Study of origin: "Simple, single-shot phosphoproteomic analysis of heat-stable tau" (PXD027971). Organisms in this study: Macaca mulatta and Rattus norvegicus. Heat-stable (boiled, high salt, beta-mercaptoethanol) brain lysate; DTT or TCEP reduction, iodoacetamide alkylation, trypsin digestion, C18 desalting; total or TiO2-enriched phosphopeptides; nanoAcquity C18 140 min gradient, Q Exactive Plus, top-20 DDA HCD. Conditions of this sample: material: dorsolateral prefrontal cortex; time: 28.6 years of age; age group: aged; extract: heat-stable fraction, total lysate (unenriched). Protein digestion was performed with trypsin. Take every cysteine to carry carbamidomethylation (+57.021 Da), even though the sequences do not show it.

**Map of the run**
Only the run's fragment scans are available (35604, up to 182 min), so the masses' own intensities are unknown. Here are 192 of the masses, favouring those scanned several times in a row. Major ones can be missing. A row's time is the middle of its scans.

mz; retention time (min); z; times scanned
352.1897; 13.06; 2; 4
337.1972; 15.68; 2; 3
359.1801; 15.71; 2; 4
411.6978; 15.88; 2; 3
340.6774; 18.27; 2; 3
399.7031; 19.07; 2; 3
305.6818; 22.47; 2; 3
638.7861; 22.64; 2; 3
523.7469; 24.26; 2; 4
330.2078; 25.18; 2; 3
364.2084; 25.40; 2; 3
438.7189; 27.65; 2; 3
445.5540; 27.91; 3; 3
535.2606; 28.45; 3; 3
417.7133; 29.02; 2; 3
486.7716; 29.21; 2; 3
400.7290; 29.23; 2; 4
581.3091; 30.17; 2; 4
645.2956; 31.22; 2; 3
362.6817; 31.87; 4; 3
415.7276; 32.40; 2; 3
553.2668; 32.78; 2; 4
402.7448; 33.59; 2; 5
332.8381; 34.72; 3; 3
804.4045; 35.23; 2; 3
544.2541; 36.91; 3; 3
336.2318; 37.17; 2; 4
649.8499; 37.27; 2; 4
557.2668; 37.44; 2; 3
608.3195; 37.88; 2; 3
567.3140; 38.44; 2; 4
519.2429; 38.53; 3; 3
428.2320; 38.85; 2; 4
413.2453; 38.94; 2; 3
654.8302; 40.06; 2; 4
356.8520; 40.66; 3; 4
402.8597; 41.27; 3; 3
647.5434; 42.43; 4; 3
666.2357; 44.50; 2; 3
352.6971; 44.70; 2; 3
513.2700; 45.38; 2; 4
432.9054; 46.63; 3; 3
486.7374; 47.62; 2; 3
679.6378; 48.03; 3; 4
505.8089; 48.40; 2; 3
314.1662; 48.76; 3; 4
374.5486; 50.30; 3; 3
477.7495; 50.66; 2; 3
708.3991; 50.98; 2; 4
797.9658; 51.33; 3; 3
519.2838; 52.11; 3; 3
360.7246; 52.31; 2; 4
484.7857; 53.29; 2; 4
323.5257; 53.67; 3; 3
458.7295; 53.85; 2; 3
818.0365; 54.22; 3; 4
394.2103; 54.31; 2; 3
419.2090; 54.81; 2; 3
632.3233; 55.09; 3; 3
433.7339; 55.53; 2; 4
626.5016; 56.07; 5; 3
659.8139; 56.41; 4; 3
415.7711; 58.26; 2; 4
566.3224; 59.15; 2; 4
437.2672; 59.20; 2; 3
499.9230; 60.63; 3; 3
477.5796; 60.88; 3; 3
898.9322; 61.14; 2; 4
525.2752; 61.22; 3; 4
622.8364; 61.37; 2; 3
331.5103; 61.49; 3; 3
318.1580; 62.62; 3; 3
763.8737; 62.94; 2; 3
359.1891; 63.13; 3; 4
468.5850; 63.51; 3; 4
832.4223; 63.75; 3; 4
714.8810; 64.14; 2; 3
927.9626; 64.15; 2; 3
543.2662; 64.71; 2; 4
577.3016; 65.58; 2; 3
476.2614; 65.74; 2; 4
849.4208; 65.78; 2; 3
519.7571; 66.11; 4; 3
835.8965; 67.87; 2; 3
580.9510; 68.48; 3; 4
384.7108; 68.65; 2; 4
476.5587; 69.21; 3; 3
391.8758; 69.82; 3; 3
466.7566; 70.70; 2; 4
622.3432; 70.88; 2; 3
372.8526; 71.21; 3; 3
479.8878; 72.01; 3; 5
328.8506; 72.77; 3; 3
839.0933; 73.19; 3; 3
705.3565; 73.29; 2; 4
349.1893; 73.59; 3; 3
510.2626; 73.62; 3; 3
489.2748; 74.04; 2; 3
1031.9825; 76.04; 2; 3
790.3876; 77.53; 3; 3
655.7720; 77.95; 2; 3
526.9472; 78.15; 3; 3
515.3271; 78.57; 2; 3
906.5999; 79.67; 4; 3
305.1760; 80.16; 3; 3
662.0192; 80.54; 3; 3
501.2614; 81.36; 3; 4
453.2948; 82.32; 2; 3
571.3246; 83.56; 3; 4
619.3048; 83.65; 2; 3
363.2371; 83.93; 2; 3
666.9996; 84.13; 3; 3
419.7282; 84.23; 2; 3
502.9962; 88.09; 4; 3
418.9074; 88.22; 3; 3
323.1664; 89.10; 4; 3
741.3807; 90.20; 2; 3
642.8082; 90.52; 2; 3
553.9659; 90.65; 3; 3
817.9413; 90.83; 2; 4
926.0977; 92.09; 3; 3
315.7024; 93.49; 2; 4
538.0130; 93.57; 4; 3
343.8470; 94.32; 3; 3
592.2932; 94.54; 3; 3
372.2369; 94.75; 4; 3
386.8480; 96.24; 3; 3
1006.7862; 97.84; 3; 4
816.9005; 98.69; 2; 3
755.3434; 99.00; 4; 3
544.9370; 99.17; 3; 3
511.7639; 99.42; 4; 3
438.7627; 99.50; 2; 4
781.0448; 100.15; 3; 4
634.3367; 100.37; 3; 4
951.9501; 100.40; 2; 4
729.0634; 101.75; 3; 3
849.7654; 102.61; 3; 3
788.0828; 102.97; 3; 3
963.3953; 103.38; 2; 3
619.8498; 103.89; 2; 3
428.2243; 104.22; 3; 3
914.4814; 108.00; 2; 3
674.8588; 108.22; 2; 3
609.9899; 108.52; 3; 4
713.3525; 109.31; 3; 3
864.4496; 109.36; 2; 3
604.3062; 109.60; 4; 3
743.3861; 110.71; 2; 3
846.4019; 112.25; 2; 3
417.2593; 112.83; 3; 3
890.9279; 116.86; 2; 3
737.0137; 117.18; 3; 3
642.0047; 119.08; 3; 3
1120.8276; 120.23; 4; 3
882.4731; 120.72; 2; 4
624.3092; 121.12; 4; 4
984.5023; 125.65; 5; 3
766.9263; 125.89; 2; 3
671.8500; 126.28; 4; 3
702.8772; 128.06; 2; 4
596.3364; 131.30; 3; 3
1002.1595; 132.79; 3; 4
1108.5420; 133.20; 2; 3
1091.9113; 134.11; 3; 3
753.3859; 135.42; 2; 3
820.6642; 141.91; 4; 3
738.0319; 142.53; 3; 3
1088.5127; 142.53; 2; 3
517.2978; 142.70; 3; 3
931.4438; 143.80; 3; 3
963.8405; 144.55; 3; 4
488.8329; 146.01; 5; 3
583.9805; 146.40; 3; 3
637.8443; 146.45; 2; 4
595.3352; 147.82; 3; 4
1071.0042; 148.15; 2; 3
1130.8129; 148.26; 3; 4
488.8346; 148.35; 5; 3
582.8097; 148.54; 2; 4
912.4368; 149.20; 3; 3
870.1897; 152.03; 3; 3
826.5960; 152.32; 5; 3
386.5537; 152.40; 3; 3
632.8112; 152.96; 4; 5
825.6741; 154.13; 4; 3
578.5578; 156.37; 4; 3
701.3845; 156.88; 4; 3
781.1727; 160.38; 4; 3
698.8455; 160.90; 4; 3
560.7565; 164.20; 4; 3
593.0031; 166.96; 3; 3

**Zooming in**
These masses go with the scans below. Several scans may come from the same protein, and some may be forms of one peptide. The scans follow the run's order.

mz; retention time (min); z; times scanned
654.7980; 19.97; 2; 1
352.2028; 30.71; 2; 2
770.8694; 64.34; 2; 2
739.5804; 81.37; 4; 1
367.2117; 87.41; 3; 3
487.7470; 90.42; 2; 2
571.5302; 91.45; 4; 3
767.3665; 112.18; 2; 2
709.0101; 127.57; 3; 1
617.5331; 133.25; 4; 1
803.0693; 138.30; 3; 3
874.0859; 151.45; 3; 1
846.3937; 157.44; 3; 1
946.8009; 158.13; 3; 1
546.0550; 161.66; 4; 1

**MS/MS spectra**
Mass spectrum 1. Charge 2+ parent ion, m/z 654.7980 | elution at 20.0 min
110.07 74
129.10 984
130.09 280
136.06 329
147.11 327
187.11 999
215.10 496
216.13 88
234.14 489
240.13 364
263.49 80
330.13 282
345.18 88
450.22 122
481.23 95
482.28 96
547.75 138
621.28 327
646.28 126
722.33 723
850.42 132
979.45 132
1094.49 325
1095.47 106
Suggested sequence: DVDEKTGNSESK
Certainty: 99%
Could also be: none in contention
From: Microtubule-associated protein (MAP4, F7BEU8)
Labelled peaks:
129.10 y1-H2O
130.09 y1-NH3
147.11 y1
187.11 a2
215.10 b2
216.13 y2-H2O
234.14 y2
330.13 b3
345.18 y3-H2O
450.22 y4
481.23 y9-H2O++
547.75 y10++
621.28 y6
646.28 precursor-NH3++
722.33 y7
1094.49 y10

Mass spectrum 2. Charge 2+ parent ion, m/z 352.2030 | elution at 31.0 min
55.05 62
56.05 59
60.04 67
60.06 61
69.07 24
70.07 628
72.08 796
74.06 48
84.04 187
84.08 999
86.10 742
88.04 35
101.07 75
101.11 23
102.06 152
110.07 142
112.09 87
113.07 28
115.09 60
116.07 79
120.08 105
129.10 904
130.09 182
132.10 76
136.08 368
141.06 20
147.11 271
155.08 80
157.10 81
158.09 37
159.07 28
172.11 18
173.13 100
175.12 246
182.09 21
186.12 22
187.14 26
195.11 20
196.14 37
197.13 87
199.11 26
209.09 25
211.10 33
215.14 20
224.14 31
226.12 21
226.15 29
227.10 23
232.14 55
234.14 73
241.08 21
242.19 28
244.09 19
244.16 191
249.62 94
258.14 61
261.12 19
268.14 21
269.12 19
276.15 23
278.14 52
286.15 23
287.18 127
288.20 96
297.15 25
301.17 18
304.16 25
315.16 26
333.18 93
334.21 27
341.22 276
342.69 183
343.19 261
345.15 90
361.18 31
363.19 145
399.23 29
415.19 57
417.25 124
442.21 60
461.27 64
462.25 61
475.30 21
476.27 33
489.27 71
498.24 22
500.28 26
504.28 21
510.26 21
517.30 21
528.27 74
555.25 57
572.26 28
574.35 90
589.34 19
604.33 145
Suggested sequence: VGALESK
Certainty: 95%
Could also be: none in contention
From: Nuclear distribution protein nudE-like 1 (NDEL1, A0A5F8A9T7) (or a close relative)
Labelled peaks:
60.04 S immonium
72.08 V immonium
84.04 E-H2O immonium
84.08 K-NH3 immonium
86.10 L/I immonium
101.11 K immonium
102.06 E immonium
129.10 a2
130.09 y1-NH3
147.11 y1
157.10 b2
234.14 y2
341.22 b4
363.19 y3
476.27 y4
604.33 y6

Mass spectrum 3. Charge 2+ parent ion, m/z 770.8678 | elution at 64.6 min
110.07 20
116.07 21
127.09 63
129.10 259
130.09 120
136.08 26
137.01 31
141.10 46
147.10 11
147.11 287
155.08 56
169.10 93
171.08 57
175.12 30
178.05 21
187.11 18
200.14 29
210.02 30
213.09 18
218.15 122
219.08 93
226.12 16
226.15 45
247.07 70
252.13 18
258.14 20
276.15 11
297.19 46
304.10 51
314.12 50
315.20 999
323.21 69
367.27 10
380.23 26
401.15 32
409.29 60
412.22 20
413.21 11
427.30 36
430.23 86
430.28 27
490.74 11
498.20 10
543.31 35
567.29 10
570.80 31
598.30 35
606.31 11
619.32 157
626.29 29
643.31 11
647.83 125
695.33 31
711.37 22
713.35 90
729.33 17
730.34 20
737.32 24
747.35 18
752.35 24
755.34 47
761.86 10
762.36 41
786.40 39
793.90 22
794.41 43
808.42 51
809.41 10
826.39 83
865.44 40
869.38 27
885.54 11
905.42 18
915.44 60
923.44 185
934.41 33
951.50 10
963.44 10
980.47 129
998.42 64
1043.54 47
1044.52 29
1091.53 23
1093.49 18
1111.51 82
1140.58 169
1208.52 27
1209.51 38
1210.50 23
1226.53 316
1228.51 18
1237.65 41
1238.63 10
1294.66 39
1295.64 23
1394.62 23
Suggested sequence: DMGPPKENEIDPAK
Certainty: 99%
Could also be: none in contention
From: Microtubule-associated protein (MAP4, F7BEU8)
Labelled peaks:
127.09 int GP-CO
129.10 y1-H2O
130.09 y1-NH3
141.10 int PA-CO
147.11 y1
155.08 int GP
169.10 int PA
200.14 y2-H2O
213.09 int DP
218.15 y2
219.08 a2
226.15 int PK
247.07 b2
252.13 int GPP
258.14 int KE
297.19 y3-H2O
304.10 b3
315.20 y3
323.21 int PPK
380.23 int GPPK
401.15 b4
412.22 y4-H2O
430.23 y4
498.20 b5
543.31 y5
570.80 y10++
598.30 a6
619.32 y11++
626.29 b6
647.83 y12++
695.33 int PPKENE
711.37 int PKENEI
713.35 y13++
737.32 b7-H2O
755.34 b7
761.86 precursor-H2O++
762.36 precursor-NH3++
786.40 y7
869.38 b8
915.44 y8
998.42 b9
1043.54 y9
1093.49 b10-H2O
1111.51 b10
1140.58 y10
1208.52 b11-H2O
1209.51 b11-NH3
1226.53 b11
1294.66 y12
1394.62 b13

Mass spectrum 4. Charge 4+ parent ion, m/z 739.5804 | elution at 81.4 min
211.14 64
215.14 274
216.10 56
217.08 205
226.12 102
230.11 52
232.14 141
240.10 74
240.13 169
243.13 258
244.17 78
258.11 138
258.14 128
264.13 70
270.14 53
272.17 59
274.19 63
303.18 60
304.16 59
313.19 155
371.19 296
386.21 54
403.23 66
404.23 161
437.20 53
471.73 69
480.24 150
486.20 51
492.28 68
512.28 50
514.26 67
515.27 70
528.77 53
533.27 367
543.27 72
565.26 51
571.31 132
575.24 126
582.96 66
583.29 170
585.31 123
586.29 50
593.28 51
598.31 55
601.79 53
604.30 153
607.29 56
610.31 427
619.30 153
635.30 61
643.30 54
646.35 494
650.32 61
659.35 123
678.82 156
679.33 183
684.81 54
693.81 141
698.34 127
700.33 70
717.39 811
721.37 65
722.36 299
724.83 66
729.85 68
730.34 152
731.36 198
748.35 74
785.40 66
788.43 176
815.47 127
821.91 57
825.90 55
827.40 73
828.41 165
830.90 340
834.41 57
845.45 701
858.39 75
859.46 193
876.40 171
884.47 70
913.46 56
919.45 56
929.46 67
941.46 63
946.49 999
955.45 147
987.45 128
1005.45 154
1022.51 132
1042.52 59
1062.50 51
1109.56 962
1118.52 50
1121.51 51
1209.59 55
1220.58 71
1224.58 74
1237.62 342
Suggested sequence: unknown

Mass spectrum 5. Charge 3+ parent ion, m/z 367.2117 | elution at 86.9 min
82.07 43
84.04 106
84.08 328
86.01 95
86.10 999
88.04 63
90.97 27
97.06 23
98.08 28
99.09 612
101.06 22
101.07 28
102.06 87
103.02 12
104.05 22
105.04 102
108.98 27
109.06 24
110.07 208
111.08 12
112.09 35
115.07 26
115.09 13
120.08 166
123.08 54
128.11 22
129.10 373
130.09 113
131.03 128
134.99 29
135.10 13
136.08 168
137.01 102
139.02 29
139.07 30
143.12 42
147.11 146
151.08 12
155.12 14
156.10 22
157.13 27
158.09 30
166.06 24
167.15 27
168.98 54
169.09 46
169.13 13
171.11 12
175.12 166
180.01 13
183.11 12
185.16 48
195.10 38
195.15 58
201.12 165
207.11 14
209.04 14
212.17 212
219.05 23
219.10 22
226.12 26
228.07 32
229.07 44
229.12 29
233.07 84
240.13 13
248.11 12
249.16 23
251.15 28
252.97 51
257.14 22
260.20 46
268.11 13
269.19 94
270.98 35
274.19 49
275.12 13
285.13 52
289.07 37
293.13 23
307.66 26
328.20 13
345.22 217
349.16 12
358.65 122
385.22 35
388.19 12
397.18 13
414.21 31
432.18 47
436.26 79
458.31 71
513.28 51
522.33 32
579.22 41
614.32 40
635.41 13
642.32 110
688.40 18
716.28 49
Suggested sequence: DLRQELAVR
Certainty: 99%
Could also be: none in contention
From: Nuclear distribution protein nudE-like 1 (NDEL1, A0A5F8A9T7)
Labelled peaks:
84.04 E-H2O immonium
86.10 L/I immonium
88.04 a1
101.07 Q immonium
102.06 E immonium
112.09 R-NH3 immonium
158.09 y1-NH3
175.12 y1
201.12 a2
229.12 b2
274.19 y2
328.20 y3-NH3
345.22 y3
385.22 b3
414.21 int RQE
436.26 y7++
458.31 y4
513.28 b4
614.32 a5
642.32 b5

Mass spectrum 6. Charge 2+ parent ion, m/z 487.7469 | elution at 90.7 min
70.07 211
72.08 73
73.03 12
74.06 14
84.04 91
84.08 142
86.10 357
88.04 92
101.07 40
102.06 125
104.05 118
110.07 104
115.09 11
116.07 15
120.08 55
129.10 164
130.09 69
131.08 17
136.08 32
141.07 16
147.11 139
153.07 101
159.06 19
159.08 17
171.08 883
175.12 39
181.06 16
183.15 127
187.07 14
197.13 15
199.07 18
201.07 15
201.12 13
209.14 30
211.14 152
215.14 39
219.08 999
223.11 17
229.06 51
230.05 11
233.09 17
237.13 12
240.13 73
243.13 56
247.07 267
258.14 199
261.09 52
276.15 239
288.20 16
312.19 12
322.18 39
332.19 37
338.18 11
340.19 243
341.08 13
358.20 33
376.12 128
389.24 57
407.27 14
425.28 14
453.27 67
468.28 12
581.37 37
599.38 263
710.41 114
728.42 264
Suggested sequence: DMELPIEK
Certainty: 99%
Could also be: none in contention
From: Microtubule-associated protein (MAP4, F7BEU8)
Labelled peaks:
70.07 P immonium
84.04 E-H2O immonium
84.08 K-NH3 immonium
86.10 L/I immonium
88.04 a1
102.06 E immonium
104.05 M immonium
129.10 y1-H2O
130.09 y1-NH3
147.11 y1
183.15 int LP-CO
211.14 int LP
215.14 int EL-CO
219.08 a2
229.06 b2-H2O
233.09 int ME-CO
243.13 int EL
247.07 b2
258.14 y2-H2O
261.09 int ME
276.15 y2
322.18 int ELP-H2O
340.19 int ELP
376.12 b3
389.24 y3
453.27 int ELPI
468.28 y4-H2O
581.37 y5-H2O
599.38 y5
710.41 y6-H2O
728.42 y6

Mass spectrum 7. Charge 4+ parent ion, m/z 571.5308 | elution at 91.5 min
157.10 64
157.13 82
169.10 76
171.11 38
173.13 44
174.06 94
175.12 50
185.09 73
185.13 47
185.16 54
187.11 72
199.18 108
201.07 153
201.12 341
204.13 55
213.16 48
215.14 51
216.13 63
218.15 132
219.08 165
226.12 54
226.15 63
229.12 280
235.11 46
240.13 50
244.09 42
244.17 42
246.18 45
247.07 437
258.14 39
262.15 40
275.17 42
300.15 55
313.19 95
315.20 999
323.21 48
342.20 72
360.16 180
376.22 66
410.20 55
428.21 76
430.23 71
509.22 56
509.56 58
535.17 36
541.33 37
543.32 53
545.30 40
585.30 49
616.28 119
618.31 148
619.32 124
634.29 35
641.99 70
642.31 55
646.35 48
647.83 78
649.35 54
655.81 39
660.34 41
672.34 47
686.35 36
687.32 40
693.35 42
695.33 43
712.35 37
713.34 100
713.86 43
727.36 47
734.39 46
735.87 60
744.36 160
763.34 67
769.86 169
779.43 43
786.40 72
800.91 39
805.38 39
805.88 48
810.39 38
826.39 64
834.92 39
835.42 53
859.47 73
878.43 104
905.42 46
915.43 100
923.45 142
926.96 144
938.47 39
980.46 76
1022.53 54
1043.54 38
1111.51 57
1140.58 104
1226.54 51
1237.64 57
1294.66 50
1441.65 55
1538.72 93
Compared with scan 3, the neutral mass is about 742.37 Da heavier. The peaks in common include that scan's y5, y7, y8, y9, y10, y11++, y12 and y12++.
Suggested sequence: MDLAPSKDMGPPKENEIDPAK
Certainty: 99%
Could also be: none in contention
From: Microtubule-associated protein (MAP4, F7BEU8)
Labelled peaks:
157.10 int PS-CO
157.13 int LA-CO
169.10 int AP
185.09 int PS
185.13 int LA
201.12 y2-NH3
216.13 int SK
218.15 y2
219.08 a2
226.15 int PK
229.12 int DL
240.13 int KE-H2O
244.09 int EN
247.07 b2
258.14 int KE
300.15 int DLA
313.19 int PSK
315.20 y3
323.21 int PPK
360.16 b3
428.21 int PSKD
430.23 y4
543.32 y5
616.28 int PSKDMG
618.31 y17+++
619.32 y11++
641.99 y18+++
647.83 y12++
672.34 y6
695.33 int PPKENE
786.40 y7
826.39 y15-NH3++
834.92 y15++
835.42 y15++ isotope
878.43 y16++
915.43 y8
926.96 y17++
1043.54 y9
1140.58 y10
1237.64 y11
1294.66 y12

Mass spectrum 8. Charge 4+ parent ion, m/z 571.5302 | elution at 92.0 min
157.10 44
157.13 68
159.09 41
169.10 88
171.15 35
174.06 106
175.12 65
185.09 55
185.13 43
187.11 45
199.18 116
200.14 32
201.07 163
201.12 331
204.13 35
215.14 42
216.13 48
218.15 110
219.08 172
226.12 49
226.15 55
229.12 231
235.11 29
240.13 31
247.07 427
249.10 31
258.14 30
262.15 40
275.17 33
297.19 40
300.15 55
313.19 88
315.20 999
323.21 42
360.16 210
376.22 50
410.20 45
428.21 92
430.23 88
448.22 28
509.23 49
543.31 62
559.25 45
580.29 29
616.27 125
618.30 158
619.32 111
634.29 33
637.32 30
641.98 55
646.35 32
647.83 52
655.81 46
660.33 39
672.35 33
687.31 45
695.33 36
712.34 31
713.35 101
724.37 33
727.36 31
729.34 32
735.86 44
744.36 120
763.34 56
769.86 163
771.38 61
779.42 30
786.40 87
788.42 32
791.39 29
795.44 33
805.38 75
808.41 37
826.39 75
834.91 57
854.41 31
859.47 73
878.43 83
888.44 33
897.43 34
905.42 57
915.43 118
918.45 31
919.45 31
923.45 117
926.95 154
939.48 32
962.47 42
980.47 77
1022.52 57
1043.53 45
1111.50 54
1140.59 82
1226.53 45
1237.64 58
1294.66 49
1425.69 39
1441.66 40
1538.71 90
Same precursor as scan 7. Shared peaks include that scan's y11++, y12, y12++, y15++, y16++, y17++, y17+++ and y18+++.
Suggested sequence: MDLAPSKDMGPPKENEIDPAK
Certainty: 99%
Could also be: none in contention
From: Microtubule-associated protein (MAP4, F7BEU8)
Labelled peaks:
157.10 int PS-CO
157.13 int LA-CO
169.10 int AP
185.09 int PS
185.13 int LA
200.14 y2-H2O
201.12 y2-NH3
216.13 int SK
218.15 y2
219.08 a2
226.15 int PK
229.12 int DL
240.13 int KE-H2O
247.07 b2
258.14 int KE
297.19 y3-H2O
300.15 int DLA
313.19 int PSK
315.20 y3
323.21 int PPK
360.16 b3
428.21 int PSKD
430.23 y4
543.31 y5
616.27 int PSKDMG
618.30 y17+++
619.32 y11++
641.98 y18+++
647.83 y12++
672.35 y6
695.33 int PPKENE
713.35 y13++
786.40 y7
826.39 y15-NH3++
834.91 y15++
878.43 y16++
897.43 y8-H2O
915.43 y8
918.45 b17-H2O++
926.95 y17++
962.47 y18++
1043.53 y9
1140.59 y10
1237.64 y11
1294.66 y12
1425.69 y13

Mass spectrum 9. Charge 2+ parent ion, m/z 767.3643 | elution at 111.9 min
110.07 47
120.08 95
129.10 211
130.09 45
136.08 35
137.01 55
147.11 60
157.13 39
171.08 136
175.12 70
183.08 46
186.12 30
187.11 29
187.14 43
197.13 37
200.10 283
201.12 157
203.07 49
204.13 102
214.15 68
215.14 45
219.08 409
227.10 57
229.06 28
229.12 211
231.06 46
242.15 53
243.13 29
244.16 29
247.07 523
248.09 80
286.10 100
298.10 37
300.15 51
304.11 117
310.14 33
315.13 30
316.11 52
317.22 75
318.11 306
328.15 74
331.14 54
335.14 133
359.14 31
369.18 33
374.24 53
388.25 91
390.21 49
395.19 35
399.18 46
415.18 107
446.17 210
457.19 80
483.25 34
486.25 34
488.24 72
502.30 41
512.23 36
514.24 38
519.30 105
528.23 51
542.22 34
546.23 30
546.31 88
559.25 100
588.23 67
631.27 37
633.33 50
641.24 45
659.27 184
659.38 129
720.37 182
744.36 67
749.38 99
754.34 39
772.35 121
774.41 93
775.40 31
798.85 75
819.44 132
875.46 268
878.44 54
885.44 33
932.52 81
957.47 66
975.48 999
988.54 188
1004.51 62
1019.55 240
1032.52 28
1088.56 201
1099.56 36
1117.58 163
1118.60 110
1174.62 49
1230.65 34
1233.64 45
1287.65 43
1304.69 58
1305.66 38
Suggested sequence: DMAQLPETEMALGK
Certainty: 99%
Could also be: none in contention
From: Microtubule-associated protein (MAP4, F7BEU8)
Labelled peaks:
129.10 y1-H2O
130.09 y1-NH3
147.11 y1
186.12 y2-H2O
187.11 y2-NH3
204.13 y2
219.08 a2
229.06 b2-H2O
242.15 int ALG
247.07 b2
310.14 int PET-H2O
317.22 y3
318.11 b3
328.15 int PET
331.14 int MAQ
388.25 y4
446.17 b4
457.19 int PETE
488.24 y9++
519.30 y5
542.22 b5-NH3
559.25 b5
588.23 int PETEM
659.27 int PETEMA
749.38 y7
957.47 y9-H2O
975.48 y9
1088.56 y10
1287.65 y12
Likely interfering peptide: VEADVSLVSMQGGLK [z=2] - b2 229.12, b3 300.15, y4 374.24, b4 415.18, y5 502.30, y6 633.33, y7 720.37, y8 819.44, y9 932.52, y10 1019.55, y12 1233.64, y13 1304.69

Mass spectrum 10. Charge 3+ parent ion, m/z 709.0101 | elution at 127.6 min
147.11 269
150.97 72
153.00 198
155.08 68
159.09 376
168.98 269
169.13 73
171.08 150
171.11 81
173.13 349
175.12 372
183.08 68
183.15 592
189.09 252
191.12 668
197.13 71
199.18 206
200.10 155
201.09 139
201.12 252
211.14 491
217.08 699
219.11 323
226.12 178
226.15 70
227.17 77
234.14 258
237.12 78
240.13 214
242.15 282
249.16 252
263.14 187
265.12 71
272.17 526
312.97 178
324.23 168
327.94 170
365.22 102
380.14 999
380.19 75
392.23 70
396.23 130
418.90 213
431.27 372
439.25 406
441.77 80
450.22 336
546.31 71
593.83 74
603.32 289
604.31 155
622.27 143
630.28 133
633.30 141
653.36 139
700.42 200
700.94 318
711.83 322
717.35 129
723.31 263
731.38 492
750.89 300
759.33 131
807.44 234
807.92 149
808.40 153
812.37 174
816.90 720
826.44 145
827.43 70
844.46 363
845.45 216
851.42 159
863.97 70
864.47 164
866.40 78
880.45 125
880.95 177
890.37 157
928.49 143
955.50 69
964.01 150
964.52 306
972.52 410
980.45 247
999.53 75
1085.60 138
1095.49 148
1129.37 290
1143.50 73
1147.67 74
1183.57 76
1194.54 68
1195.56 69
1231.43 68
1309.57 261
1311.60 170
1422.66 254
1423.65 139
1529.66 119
Against scan 1, this peptide measures about 816.43 Da heavier. The peaks in common include that scan's y1, y2 and y4.
Suggested sequence: TDYIPLLDVDEKTGN(deam)SESK
Certainty: 98%
Could also be: none in contention
From: Microtubule-associated protein (MAP4, F7BEU8)
Labelled peaks:
147.11 y1
189.09 a2
217.08 b2
234.14 y2
324.23 int IPL
380.14 b3
439.25 int PLLD
450.22 y4
622.27 y6
711.83 y13++
723.31 y7
816.90 y15++
851.42 y8
980.45 y9
1095.49 y10
1194.54 y11
1309.57 y12
1422.66 y13

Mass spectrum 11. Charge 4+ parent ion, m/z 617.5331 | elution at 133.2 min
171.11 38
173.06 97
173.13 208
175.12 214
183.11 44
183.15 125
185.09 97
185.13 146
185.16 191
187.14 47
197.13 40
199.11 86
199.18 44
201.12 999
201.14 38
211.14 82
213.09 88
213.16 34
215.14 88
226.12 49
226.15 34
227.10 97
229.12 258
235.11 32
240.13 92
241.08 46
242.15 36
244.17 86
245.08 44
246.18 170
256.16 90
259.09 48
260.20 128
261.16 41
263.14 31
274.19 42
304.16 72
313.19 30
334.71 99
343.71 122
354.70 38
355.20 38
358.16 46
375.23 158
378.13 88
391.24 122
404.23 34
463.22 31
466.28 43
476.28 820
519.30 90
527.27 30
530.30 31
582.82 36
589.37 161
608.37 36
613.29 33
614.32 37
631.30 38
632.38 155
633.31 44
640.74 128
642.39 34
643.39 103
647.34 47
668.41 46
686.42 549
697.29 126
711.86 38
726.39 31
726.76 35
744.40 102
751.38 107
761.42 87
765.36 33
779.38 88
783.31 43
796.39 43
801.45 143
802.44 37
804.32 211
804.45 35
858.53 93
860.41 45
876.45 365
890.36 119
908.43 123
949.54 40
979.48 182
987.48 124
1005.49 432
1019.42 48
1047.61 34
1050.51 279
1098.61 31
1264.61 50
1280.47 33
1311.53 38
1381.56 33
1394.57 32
Suggested sequence: not identified

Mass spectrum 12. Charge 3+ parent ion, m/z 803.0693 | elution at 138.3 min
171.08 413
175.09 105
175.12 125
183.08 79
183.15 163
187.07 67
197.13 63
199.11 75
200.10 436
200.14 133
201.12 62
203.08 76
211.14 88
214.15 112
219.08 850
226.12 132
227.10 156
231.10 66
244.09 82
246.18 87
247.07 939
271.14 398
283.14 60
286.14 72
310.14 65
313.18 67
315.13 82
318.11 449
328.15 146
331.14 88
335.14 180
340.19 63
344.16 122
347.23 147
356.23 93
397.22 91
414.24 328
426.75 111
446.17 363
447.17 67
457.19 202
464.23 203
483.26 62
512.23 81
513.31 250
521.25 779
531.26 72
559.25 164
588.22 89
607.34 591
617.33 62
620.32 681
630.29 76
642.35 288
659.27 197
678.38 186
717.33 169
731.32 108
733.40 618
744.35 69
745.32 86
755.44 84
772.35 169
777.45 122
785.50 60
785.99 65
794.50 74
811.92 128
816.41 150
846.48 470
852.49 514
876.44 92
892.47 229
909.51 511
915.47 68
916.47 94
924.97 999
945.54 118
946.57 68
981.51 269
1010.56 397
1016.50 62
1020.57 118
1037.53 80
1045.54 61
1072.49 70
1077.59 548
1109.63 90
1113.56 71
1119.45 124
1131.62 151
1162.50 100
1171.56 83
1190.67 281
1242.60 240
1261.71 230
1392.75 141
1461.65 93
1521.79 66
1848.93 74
Relative to scan 9, the neutral mass is about 873.47 Da heavier. Shared peaks include scan 9's b2, b3, b4 and b5. Shifted by that mass: scan 9's y1 to 1020.57 (y9 here), y2 to 1077.59 (y10 here), y3 to 1190.67 (y11 here), y4 to 1261.71 (y12 here), y5 to 1392.75 (y13 here).
Suggested sequence: DMAQLPETEMALGKDVAPYTVK
Certainty: 99%
Could also be: none in contention
From: Microtubule-associated protein (MAP4, F7BEU8)
Labelled peaks:
219.08 a2
246.18 y2
247.07 b2
286.14 int DVA
310.14 int PET-H2O
313.18 int AQL
318.11 b3
328.15 int PET
331.14 int MAQ
340.19 int LPE
347.23 y3
446.17 b4
457.19 int PETE
531.26 a5
559.25 b5
607.34 y5
659.27 int PETEMA
678.38 y6
777.45 y7
811.92 y15++
876.44 y16++
892.47 y8
924.97 y17++
981.51 y18++
1020.57 y9
1045.54 y19++
1077.59 y10
1190.67 y11
1261.71 y12
1392.75 y13
1521.79 y14
1848.93 y17
Likely interfering peptide: GVNIGGAGSYIYEKPLAEGPQVTGPIEVPAAR [z=4] - y1 175.12, b3 271.14, y4 414.24, y5 513.31, y6 642.35, y8 852.49, y9 909.51, y10 1010.56, y11 1109.63

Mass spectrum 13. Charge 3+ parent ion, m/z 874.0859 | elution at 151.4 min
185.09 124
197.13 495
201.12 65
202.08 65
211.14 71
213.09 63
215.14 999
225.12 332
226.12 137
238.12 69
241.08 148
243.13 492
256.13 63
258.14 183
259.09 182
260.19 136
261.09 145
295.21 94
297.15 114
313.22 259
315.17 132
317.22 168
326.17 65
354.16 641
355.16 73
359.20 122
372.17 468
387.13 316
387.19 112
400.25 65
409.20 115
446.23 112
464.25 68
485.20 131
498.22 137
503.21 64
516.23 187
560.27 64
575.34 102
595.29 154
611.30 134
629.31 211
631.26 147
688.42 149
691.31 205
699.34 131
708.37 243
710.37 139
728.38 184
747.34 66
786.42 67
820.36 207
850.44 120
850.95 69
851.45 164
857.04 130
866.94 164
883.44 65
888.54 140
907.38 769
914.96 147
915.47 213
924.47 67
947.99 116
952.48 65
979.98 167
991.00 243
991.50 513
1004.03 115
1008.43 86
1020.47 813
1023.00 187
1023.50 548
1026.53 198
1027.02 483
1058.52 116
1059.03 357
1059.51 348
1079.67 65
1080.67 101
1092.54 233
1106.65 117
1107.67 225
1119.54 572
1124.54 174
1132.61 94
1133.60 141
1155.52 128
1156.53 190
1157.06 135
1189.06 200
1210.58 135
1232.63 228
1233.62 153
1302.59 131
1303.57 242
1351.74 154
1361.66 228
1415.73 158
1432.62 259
Suggested sequence: EIEMASEEERPPAQ(deam)ALEIMM(ox)GLK at M+1
Certainty: 45%
Could also be: EIEMASEEERPPAQALEIMM(ox)GLK at M+2 (40%)
The extra dalton could be deamidation or an isotope peak.
From: Microtubule-associated protein (MAP4, F7BEU8)
Labelled peaks for the first candidate:
215.14 a2
225.12 b2-H2O
243.13 b2
260.19 y2
317.22 y3
354.16 b3-H2O
372.17 b3
400.25 y4-CH4SO
464.25 y4
485.20 b4-H2O
503.21 b4
595.29 y5
611.30 y11++
691.31 b12-NH3++
708.37 y6
786.42 y14++
850.95 y15++
915.47 y16++
979.98 y17++
991.50 y18-CH4SO++
1023.50 y18++
1027.02 y19-CH4SO++
1059.03 y19++
1092.54 y20-CH4SO++
1124.54 y20++
1189.06 y21++
1415.73 y13

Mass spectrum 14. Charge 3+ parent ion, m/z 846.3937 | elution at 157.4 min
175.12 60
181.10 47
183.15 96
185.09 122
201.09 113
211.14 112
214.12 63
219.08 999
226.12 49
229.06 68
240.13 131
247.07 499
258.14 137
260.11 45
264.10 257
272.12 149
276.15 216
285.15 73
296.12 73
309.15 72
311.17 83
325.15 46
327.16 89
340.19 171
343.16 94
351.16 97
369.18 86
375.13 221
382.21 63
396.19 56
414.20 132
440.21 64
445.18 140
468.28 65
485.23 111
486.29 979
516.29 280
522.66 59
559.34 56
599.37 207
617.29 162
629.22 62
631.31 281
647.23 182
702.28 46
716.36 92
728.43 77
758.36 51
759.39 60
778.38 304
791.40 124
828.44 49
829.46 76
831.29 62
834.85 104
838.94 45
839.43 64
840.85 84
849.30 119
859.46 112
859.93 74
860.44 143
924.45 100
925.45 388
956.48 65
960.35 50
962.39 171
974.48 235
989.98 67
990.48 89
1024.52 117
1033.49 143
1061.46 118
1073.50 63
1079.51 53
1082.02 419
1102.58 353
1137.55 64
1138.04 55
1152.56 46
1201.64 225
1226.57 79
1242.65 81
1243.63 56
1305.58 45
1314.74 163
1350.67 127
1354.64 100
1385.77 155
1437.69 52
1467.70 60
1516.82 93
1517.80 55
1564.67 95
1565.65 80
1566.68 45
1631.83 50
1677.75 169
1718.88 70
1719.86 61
Relative to scan 6, this peptide measures about 1562.68 Da heavier. Shared peaks include that scan's b2, y2 and y5.
Suggested sequence: DMQPSMESDMALVKDMELPIEK
Certainty: 99%
Could also be: none in contention
From: Microtubule-associated protein (MAP4, F7BEU8)
Labelled peaks:
183.15 int LP-CO
185.09 int PS
211.14 int LP
219.08 a2
226.12 int QP
229.06 b2-H2O
247.07 b2
260.11 int MQ
276.15 y2
340.19 int ELP
375.13 b3
445.18 int PSME
468.28 y4-H2O
486.29 y4
599.37 y5
647.23 int PSMESD
859.46 y7
859.93 y15++
924.45 y16++
974.48 y8
989.98 y17++
990.48 y17++ isotope
1033.49 y18++
1073.50 y19-NH3++
1082.02 y19++
1102.58 y9
1201.64 y10
1314.74 y11
1385.77 y12
1516.82 y13
1631.83 y14
1718.88 y15

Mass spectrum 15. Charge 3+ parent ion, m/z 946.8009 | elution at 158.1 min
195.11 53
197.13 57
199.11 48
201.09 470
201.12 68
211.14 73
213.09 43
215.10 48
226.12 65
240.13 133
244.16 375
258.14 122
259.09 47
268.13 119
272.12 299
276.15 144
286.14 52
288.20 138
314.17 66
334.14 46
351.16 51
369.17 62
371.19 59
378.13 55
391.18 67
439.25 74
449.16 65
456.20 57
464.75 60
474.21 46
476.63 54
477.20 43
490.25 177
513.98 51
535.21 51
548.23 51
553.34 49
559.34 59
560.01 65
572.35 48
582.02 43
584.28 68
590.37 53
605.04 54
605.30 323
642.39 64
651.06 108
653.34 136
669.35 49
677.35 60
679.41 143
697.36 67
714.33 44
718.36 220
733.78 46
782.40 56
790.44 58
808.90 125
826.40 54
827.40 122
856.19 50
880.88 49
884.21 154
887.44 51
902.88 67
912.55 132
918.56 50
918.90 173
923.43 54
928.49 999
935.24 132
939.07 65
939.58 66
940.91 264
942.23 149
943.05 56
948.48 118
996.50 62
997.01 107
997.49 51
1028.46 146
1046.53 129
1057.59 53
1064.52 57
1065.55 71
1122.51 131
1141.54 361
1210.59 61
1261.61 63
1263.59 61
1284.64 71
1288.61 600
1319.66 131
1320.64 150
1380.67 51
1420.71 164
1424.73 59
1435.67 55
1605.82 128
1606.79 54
Suggested sequence: AEAFDDVVGETVGKTDYIPLLDVDEK
Certainty: 90%
Could also be: none in contention
From: Microtubule-associated protein (MAP4, F7BEU8)
Labelled peaks:
201.09 b2
258.14 y2-H2O
268.13 int VGE-H2O
272.12 b3
276.15 y2
286.14 int VGE
314.17 int DVV
334.14 int AFD
371.19 int DVVG
378.13 int FDD
391.18 y3
439.25 int PLLD
449.16 int AFDD
464.75 y8++
477.20 int FDDV
490.25 y4
653.34 int PLLDVD
718.36 y6
928.49 y8
996.50 y18++
997.01 y18++ isotope
1210.59 y22++
1319.66 y11
1420.71 y12
1605.82 y14

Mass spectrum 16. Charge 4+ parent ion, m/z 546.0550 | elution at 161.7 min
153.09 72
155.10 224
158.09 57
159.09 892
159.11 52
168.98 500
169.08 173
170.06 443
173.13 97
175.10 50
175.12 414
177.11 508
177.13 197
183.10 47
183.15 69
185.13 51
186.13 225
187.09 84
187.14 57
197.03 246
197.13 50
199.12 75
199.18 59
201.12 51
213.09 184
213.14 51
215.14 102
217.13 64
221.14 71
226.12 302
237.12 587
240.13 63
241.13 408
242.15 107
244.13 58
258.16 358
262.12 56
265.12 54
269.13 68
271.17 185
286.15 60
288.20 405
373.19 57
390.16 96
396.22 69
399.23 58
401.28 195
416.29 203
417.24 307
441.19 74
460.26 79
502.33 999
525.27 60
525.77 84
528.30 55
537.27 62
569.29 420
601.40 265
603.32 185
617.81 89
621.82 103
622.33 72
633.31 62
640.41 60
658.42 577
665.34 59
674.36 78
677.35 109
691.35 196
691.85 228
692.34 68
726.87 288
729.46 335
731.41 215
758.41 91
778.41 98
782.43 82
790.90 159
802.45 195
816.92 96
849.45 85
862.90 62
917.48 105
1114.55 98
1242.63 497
Suggested sequence: RKDTPALHMSPFAAGVTLLR
Certainty: 99%
Could also be: none in contention
From: Protein phosphatase 1 regulatory subunit 17 (PPP1R17, G7MLJ2)
Labelled peaks:
158.09 y1-NH3
175.12 y1
271.17 y2-NH3
288.20 y2
401.28 y3
460.26 b8++
502.33 y4
525.77 b9++
569.29 b10++
601.40 y5
617.81 b11++
640.41 y6-H2O
658.42 y6
691.35 b12++
691.85 y13-NH3++
726.87 b13++
729.46 y7
790.90 b15++

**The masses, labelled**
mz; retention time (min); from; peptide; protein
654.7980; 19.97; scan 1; DVDEKTGNSESK; MAP4
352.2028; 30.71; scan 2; VGALESK; NDEL1 (or a close relative)
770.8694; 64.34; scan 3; DMGPPKENEIDPAK; MAP4
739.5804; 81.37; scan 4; no label; -
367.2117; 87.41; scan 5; DLRQELAVR; NDEL1
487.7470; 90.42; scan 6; DMELPIEK; MAP4
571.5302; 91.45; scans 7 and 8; MDLAPSKDMGPPKENEIDPAK; MAP4
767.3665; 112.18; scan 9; DMAQLPETEMALGK; MAP4
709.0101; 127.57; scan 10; TDYIPLLDVDEKTGN(deam)SESK; MAP4
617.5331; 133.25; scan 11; no label; -
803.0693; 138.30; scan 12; DMAQLPETEMALGKDVAPYTVK; MAP4
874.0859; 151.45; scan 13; EIEMASEEERPPAQ(deam)ALEIMM(ox)GLK at M+1 (uncertain); MAP4
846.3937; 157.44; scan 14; DMQPSMESDMALVKDMELPIEK; MAP4
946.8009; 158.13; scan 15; AEAFDDVVGETVGKTDYIPLLDVDEK; MAP4
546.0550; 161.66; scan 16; RKDTPALHMSPFAAGVTLLR; PPP1R17

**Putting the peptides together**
- Scans 1, 3, 6, 7, 8, 9, 10, 12, 13, 14 and 15: 10 peptides of Microtubule-associated protein (MAP4, F7BEU8). These scans cover residues 42-74, 233-255, 300-321, 371-391 and 460-481 of its 2279 residues.
- Scans 2 and 5: 2 peptides of Nuclear distribution protein nudE-like 1 (NDEL1, A0A5F8A9T7). These scans cover residues 176-184 and 263-269 of its 380 residues. 1 of the peptides could also come from a close relative.